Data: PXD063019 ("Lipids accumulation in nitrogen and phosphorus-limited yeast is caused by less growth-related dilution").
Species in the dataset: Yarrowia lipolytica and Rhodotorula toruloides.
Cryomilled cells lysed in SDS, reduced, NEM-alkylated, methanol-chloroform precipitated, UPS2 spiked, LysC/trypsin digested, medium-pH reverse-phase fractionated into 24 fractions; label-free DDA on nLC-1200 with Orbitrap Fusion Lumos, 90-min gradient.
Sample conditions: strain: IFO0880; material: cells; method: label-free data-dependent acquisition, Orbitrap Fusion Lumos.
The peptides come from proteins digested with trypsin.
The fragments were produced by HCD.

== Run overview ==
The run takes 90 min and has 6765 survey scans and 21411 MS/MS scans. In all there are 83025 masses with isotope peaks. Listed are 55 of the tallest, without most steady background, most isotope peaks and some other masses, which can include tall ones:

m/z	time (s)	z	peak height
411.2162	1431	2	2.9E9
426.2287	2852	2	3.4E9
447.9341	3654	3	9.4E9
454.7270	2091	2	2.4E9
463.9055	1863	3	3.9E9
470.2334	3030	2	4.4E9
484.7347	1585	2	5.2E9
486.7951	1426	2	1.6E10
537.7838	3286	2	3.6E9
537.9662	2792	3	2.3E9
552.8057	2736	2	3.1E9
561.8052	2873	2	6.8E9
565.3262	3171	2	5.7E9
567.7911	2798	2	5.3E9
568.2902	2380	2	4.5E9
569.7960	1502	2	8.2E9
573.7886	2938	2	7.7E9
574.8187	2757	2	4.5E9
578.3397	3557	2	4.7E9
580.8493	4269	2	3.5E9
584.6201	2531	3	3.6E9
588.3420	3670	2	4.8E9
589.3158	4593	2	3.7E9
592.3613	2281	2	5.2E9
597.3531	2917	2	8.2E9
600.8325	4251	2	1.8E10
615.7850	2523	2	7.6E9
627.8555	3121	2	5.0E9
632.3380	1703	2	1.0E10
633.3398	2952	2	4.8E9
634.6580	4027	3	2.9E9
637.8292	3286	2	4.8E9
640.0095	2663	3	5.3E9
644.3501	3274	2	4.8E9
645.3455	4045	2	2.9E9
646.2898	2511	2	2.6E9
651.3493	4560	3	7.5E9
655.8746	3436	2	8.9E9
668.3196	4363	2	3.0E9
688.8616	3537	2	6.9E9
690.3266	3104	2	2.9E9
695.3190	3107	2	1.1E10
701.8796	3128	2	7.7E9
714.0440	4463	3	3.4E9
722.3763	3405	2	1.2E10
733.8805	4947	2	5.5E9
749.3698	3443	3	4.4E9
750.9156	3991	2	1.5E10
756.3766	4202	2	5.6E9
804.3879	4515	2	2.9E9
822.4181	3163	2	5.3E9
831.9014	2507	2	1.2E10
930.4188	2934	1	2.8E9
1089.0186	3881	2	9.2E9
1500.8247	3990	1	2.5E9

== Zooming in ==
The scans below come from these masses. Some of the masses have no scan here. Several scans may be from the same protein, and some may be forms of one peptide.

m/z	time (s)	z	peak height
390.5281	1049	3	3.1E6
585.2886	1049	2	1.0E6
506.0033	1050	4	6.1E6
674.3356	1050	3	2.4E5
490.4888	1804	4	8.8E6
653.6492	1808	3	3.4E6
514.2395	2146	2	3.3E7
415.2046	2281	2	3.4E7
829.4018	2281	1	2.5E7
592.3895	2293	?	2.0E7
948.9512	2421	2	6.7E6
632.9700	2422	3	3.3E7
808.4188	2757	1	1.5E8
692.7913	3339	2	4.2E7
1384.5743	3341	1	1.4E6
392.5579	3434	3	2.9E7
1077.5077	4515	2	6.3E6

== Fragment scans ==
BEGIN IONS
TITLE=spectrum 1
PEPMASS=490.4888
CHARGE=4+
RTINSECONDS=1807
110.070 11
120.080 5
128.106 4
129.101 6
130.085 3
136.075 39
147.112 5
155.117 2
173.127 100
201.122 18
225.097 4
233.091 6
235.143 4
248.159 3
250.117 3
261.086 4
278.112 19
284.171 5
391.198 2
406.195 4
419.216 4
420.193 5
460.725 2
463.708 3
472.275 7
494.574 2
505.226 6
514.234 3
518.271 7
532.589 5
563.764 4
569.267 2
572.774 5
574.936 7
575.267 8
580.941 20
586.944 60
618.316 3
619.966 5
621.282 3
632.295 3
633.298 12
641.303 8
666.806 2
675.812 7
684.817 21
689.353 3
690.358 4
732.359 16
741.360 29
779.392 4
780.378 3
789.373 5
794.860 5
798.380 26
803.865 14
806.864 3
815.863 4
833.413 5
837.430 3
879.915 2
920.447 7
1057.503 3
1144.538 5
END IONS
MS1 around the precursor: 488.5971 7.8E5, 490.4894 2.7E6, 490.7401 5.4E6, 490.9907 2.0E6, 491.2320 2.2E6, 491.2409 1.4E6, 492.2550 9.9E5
Leading candidate: TVYNLSHSHSTVDSFHK
Probability: 99%
Next best: -
Fragment ions:
mz,ion
173.127,a2
586.944,y15(3+)
136.075,imm. Y
741.360,y13(2+)
798.380,y14(2+)
684.817,y12(2+)
278.112,internal-YN
201.122,b2
732.359,y6
633.298,y5
110.070,imm. H
641.303,y11(2+)
518.271,y4
920.447,y8
675.812,y12-H2O(2+)
129.101,y1-H2O
532.589,y14(3+)
619.966,y16(3+)
284.171,y2
572.774,y10(2+)
833.413,y7
789.373,y14-H2O(2+)
1144.538,y10
120.080,imm. F
147.112,y1
225.097,internal-SH
563.764,b10(2+)
1057.503,y9
250.117,internal-YN-CO
130.085,y1-NH3
632.295,y11-H2O(2+)
460.725,y8(2+)
494.574,y13(3+)
391.198,internal-YNL
879.915,y15(2+)

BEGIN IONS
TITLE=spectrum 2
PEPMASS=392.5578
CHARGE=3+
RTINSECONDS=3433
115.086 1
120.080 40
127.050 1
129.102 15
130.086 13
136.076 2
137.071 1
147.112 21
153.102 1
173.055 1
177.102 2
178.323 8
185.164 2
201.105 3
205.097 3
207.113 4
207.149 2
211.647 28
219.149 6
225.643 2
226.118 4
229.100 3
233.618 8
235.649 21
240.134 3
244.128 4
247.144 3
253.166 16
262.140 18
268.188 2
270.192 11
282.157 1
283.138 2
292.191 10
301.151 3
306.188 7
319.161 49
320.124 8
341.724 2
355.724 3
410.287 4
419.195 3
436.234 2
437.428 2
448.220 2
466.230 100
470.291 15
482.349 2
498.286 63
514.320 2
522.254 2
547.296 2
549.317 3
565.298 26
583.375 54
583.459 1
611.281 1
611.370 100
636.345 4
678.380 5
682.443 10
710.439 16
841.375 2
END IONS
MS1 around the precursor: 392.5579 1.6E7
Leading candidate: LRPMLVFGDK
Probability: 99%
Next best: -
Fragment ions:
mz,ion
466.230,y4
611.370,b5
498.286,b4
583.375,a5
319.161,y3
120.080,imm. F
565.298,y5
147.112,y1
262.140,y2
710.439,b6
253.166,b2-NH3
129.102,y1-H2O
470.291,a4
130.086,y1-NH3
270.192,b2
682.443,a6
233.618,y4(2+)
320.124,internal-FGD
306.188,b5(2+)
219.149,internal-VF-CO
678.380,y6
244.128,y2-H2O
229.100,internal-PM
301.151,y3-H2O
419.195,internal-VFGD
205.097,internal-FG
201.105,internal-PM-CO
247.144,internal-VF
355.724,b6(2+)
177.102,internal-FG-CO
448.220,y4-H2O
173.055,internal-GD

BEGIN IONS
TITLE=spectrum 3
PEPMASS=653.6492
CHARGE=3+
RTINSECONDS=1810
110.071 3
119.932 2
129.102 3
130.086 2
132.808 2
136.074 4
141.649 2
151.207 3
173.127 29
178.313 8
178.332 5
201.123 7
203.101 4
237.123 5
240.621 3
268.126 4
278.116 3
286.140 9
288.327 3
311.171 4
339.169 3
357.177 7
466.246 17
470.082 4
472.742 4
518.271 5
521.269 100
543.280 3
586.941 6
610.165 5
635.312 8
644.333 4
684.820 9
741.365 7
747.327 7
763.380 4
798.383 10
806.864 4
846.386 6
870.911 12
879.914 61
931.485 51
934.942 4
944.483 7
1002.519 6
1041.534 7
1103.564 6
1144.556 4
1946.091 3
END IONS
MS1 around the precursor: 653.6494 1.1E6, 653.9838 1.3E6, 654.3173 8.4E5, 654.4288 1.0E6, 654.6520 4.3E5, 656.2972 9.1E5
The same neutral mass as scan 1, at another charge and at about the same time. The peaks in common include scan 1's b2, y4, y10, y12(2+), y13(2+), y14(2+) and y15(2+).
Leading candidate: TVYNLSHSHSTVDSFHK
Probability: 90%
Next best: -
Fragment ions:
mz,ion
879.914,y15(2+)
173.127,a2
870.911,y15-H2O(2+)
798.383,y14(2+)
684.820,y12(2+)
201.123,b2
741.365,y13(2+)
518.271,y4
1144.556,y10
136.074,imm. Y
129.102,y1-H2O
110.071,imm. H
130.086,y1-NH3

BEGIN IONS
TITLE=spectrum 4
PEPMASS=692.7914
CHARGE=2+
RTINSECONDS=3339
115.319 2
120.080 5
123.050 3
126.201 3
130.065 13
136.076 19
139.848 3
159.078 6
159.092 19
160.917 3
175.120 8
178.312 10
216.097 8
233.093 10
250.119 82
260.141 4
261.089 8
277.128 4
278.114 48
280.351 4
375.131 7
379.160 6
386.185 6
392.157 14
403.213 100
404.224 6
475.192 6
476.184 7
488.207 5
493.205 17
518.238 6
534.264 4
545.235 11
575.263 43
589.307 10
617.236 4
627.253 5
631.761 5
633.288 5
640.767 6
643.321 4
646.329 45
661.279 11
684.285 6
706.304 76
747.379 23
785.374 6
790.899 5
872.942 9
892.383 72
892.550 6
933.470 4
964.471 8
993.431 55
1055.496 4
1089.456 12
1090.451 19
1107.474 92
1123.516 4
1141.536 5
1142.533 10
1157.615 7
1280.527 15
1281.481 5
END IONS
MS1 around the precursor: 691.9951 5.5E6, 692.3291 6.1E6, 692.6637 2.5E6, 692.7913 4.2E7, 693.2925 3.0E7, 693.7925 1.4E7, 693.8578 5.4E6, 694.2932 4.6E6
Leading candidate: NYNTWMGDPMR
Probability: 99%
Next best: -
Fragment ions:
mz,ion
403.213,y3
1107.474,y9
250.119,a2
706.304,y6
892.383,y7
993.431,y8
278.114,b2
575.263,y5
159.092,imm. W
136.076,imm. Y
1090.451,y9-NH3
493.205,b4
392.157,b3
1089.456,y9-H2O
661.279,b5-H2O
545.235,y9-H2O(2+)
261.089,b2-NH3
216.097,internal-NT
175.120,y1
476.184,b4-NH3
375.131,b3-NH3
475.192,b4-H2O
386.185,y3-NH3
379.160,internal-YNT
518.238,y4
684.285,prec-NH3(2+)

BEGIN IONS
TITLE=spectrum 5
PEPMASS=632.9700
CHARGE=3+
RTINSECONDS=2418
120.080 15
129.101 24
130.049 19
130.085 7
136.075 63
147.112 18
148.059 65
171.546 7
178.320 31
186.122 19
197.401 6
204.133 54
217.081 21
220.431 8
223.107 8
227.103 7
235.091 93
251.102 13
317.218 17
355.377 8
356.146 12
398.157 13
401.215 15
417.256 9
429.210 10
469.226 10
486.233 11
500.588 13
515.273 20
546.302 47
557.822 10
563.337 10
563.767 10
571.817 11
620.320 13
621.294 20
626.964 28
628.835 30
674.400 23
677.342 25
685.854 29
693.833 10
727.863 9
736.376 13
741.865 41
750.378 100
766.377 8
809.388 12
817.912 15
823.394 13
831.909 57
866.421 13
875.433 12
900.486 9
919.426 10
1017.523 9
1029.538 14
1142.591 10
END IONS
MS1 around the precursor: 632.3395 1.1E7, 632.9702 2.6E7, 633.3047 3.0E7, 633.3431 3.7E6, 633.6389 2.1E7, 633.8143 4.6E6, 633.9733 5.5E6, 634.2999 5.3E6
Leading candidate: RFIEKPEEINNEYSE
Probability: 99%
Next best: -
Fragment ions:
mz,ion
750.378,b12(2+)
235.091,y2
148.059,y1
136.075,imm. Y
831.909,b13(2+)
546.302,b4
741.865,b12-NH3(2+)
628.835,b10(2+)
685.854,b11(2+)
626.964,prec-H2O(3+)
677.342,b11-NH3(2+)
674.400,b5
217.081,y2-H2O
515.273,b8(2+)
130.049,y1-H2O
120.080,imm. F
1029.538,b8
823.394,b13-NH3(2+)
620.320,b10-NH3(2+)
866.421,b14-H2O(2+)
398.157,y3
251.102,internal-YS
356.146,internal-PEE
875.433,b14(2+)
571.817,b9(2+)
469.226,internal-PEEI
900.486,b7
417.256,b3
223.107,internal-YS-CO
227.103,internal-PE

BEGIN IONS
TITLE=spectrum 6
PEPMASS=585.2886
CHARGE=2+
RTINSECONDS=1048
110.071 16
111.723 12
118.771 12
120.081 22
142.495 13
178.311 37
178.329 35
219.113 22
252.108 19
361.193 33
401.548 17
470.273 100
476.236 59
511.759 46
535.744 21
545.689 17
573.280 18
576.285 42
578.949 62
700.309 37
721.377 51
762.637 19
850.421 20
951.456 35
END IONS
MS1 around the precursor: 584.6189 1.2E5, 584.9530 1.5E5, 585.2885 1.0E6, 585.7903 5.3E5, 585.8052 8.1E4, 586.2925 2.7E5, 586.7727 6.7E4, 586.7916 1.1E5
Leading candidate: FATEHNPPTR
Probability: 99%
Next best: -
Fragment ions:
mz,ion
470.273,y4
476.236,y8(2+)
721.377,y6
511.759,y9(2+)
576.285,prec-H2O(2+)
700.309,b6
951.456,y8
361.193,y6(2+)
219.113,b2
120.081,imm. F
850.421,y7
252.108,internal-HN
110.071,imm. H

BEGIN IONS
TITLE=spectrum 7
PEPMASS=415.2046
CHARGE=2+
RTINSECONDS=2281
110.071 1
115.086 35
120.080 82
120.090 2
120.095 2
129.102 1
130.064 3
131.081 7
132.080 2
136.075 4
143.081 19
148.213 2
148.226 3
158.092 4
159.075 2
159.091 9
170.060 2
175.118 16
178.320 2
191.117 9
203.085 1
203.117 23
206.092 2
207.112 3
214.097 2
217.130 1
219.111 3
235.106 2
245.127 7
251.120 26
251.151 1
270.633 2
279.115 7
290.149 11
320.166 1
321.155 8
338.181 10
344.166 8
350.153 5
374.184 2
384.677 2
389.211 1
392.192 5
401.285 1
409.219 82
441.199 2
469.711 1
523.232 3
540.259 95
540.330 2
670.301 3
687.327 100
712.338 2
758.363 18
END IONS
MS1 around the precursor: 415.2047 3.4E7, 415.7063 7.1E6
Leading candidate: AAFMAYR
Probability: 95%
Next best: -
Fragment ions:
mz,ion
687.327,y5
540.259,y4
120.080,imm. F
409.219,y3
115.086,a2
251.120,internal-FM-CO
143.081,b2
758.363,y6
175.118,y1
290.149,b3
338.181,y2
191.117,internal-AF-CO
344.166,y5(2+)
321.155,y2-NH3
279.115,internal-FM
350.153,internal-AFM
392.192,y3-NH3
158.092,y1-NH3
136.075,imm. Y
219.111,internal-AF
523.232,y4-NH3
207.112,internal-AY-CO
670.301,y5-NH3
270.633,y4(2+)
235.106,internal-AY
203.085,internal-MA

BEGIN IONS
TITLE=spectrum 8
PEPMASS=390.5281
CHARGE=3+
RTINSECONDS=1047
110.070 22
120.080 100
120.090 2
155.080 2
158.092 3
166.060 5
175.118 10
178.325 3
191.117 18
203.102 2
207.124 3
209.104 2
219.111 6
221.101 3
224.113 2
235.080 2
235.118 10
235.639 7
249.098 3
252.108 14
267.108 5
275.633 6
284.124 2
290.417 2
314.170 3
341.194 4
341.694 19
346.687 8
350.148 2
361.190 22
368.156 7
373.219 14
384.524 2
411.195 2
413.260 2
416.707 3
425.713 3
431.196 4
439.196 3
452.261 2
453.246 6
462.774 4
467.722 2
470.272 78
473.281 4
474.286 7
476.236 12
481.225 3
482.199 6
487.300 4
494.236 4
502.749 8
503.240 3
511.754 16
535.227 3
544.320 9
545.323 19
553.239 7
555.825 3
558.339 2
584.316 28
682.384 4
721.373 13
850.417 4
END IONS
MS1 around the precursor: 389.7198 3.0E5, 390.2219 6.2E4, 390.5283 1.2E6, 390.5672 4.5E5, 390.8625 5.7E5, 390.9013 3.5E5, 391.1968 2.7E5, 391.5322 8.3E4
The same neutral mass as scan 6, in a different charge state and at about the same time. Shared peaks include scan 6's b2, y4, y6, y6(2+), y7, y8(2+) and y9(2+).
Leading candidate: FATEHNPPTR
Probability: 99%
Next best: -
Fragment ions:
mz,ion
120.080,imm. F
470.272,y4
584.316,y5
110.070,imm. H
361.190,y6(2+)
191.117,a2
511.754,y9(2+)
252.108,internal-HN
373.219,y3
721.373,y6
476.236,y8(2+)
175.118,y1
502.749,y9-H2O(2+)
368.156,internal-TEH
235.639,y4(2+)
219.111,b2
482.199,internal-TEHN
453.246,y4-NH3
267.108,internal-EH
850.417,y7
431.196,b4-H2O
425.713,y7(2+)
439.196,b8-NH3(2+)
249.098,internal-EH-H2O
416.707,y7-H2O(2+)
503.240,y9-NH3(2+)
158.092,y1-NH3
384.524,prec-H2O(3+)
452.261,y4-H2O
467.722,y8-NH3(2+)
224.113,internal-HN-CO
350.148,internal-TEH-H2O

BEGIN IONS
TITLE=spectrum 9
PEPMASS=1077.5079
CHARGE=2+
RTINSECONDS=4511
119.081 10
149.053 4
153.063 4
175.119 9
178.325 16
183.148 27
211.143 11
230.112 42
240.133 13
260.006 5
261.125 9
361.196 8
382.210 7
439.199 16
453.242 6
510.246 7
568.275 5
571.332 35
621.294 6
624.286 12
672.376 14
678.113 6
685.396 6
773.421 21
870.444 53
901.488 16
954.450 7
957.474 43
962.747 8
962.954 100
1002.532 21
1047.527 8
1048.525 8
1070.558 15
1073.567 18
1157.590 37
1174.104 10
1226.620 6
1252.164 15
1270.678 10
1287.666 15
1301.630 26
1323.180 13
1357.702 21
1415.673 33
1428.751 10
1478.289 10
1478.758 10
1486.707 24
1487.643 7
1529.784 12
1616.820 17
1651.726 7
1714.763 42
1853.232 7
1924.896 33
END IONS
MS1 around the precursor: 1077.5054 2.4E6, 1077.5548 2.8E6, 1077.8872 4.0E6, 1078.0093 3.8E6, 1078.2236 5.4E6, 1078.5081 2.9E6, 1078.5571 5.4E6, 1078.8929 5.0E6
Leading candidate: TQPIC[Nethylmaleimide]ANC[Nethylmaleimide]ATQTTPLWR
Probability: 99%
Next best: -
Fragment ions:
mz,ion
962.954,y15(2+)
1714.763,y13
230.112,b2
571.332,y4
1415.673,y11
1924.896,y15
183.148,internal-PI-CO
1301.630,y10
1486.707,y12
1002.532,y8
773.421,y6
1073.567,y9
439.199,internal-PIC[Nethylmaleimide]
901.488,y7
672.376,y5
211.143,internal-PI
175.119,y1
361.196,y2
954.450,y15-NH3(2+)

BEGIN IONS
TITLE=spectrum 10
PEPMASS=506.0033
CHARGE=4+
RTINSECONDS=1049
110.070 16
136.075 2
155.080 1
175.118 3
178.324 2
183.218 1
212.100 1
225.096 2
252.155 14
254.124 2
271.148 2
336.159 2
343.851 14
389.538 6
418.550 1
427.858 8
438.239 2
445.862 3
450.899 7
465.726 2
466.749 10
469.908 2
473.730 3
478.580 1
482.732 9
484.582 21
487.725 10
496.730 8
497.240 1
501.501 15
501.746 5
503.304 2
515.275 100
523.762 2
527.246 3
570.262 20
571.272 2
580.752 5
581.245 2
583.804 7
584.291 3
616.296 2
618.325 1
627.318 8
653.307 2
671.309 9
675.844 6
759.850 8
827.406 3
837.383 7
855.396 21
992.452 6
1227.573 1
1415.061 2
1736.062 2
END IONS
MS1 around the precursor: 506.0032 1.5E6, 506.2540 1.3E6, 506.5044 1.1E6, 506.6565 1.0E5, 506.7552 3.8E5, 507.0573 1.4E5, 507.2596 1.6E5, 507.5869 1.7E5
Leading candidate: NRPSDTPSHPGGLSDTARR
Probability: 99%
Next best: -
Fragment ions:
mz,ion
515.275,y10(2+)
484.582,y14(3+)
855.396,b8
570.262,b5
110.070,imm. H
501.501,prec-H2O(4+)
343.851,y10(3+)
252.155,y4(2+)
487.725,b9-H2O(2+)
466.749,y9(2+)
671.309,b6
627.318,y12(2+)
759.850,b15(2+)
496.730,b9(2+)
837.383,b8-H2O
450.899,y13(3+)
583.804,y11(2+)
389.538,y11(3+)
992.452,b9
675.844,y13(2+)
501.746,prec-NH3(4+)
827.406,y16(2+)
584.291,y17(3+)
527.246,internal-PGGLSD
175.118,y1
438.239,y8(2+)
336.159,b6(2+)
503.304,y4
616.296,b18(3+)
225.096,internal-SH
254.124,b2-NH3
271.148,b2
618.325,y5
418.550,y12(3+)
155.080,internal-PG

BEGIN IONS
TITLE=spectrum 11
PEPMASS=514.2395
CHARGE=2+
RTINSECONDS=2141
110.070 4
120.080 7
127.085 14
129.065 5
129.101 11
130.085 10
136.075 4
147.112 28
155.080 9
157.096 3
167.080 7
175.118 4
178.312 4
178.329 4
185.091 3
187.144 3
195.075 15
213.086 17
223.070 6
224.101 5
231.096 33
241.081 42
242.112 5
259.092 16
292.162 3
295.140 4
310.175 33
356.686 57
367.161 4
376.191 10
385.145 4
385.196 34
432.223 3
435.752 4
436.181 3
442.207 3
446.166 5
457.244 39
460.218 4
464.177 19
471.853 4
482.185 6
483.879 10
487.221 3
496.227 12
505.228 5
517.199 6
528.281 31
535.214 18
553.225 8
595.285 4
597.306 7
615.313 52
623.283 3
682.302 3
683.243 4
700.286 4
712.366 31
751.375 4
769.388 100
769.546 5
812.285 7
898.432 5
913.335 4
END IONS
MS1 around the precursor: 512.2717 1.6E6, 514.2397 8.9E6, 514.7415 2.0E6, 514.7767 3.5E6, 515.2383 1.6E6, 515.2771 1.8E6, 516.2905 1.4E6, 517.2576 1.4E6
Leading candidate: EEGPSAFYK
Probability: 99%
Next best: -
Fragment ions:
mz,ion
769.388,y7
356.686,y6(2+)
615.313,y5
241.081,b2-H2O
457.244,y3
385.196,y7(2+)
231.096,a2
310.175,y2
712.366,y6
528.281,y4
147.112,y1
259.092,b2
127.085,internal-GP-CO
129.101,y1-H2O
376.191,y7-H2O(2+)
130.085,y1-NH3
155.080,internal-GP
553.225,b6-H2O
120.080,imm. F
597.306,y5-H2O
167.080,internal-PS-H2O
482.185,b5-H2O
242.112,internal-GPS
224.101,internal-GPS-H2O
898.432,y8
751.375,y7-H2O
136.075,imm. Y
700.286,b7-H2O
185.091,internal-PS
157.096,internal-PS-CO

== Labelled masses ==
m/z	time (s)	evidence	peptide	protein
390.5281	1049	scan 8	FATEHNPPTR	4-aminobutyrate aminotransferase (A0A0K3CHQ2)
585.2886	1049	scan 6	FATEHNPPTR	4-aminobutyrate aminotransferase (A0A0K3CHQ2)
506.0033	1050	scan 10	NRPSDTPSHPGGLSDTARR	Pre-mRNA-splicing factor ATP-dependent RNA helicase PRP16 (A0A0K3CHJ6)
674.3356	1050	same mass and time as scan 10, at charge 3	NRPSDTPSHPGGLSDTARR	Pre-mRNA-splicing factor ATP-dependent RNA helicase PRP16 (A0A0K3CHJ6)
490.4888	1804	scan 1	TVYNLSHSHSTVDSFHK	Pre-mRNA-splicing factor ATP-dependent RNA helicase PRP16 (A0A0K3CHJ6)
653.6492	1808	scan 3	TVYNLSHSHSTVDSFHK	Pre-mRNA-splicing factor ATP-dependent RNA helicase PRP16 (A0A0K3CHJ6)
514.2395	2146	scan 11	EEGPSAFYK	RHTO0S14e02718g1_1 (A0A061BBP5)
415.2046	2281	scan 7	AAFMAYR	4-aminobutyrate aminotransferase (A0A0K3CHQ2)
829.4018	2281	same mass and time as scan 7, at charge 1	AAFMAYR	4-aminobutyrate aminotransferase (A0A0K3CHQ2)
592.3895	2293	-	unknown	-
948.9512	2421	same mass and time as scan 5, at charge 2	RFIEKPEEINNEYSE	RHTO0S14e02718g1_1 (A0A061BBP5)
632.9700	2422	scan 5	RFIEKPEEINNEYSE	RHTO0S14e02718g1_1 (A0A061BBP5)
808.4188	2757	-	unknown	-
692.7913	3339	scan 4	NYNTWMGDPMR	4-aminobutyrate aminotransferase (A0A0K3CHQ2)
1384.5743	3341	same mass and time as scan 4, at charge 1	NYNTWMGDPMR	4-aminobutyrate aminotransferase (A0A0K3CHQ2)
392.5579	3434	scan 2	LRPMLVFGDK	4-aminobutyrate aminotransferase (A0A0K3CHQ2)
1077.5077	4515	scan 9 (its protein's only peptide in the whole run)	TQPIC[Nethylmaleimide]ANC[Nethylmaleimide]ATQTTPLWR	BY PROTMAP: gi|647403466|emb|CDR49580.1| RHTO0S28e00892g1_1 [Rhodosporidium toruloides] (A0A0K3CAR3) (rests on one peptide)

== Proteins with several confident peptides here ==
- Scans 1, 3 and 10: 2 peptides of Pre-mRNA-splicing factor ATP-dependent RNA helicase PRP16 (FGENESH: predicted gene_8.129, A0A0K3CHJ6). These scans cover residues 36-52 and 186-204 of its 1303 residues.
- Scans 2, 4, 6, 7 and 8: 4 peptides of 4-aminobutyrate aminotransferase (FGENESH: predicted gene_8.189, A0A0K3CHQ2). These scans cover residues 22-31, 176-182, 385-395 and 483-492 of its 509 residues.
- Scans 5 and 11: 2 peptides of RHTO0S14e02718g1_1 (RHTO0S_14e02718g, A0A061BBP5). These scans cover residues 274-282 and 307-321 of its 321 residues.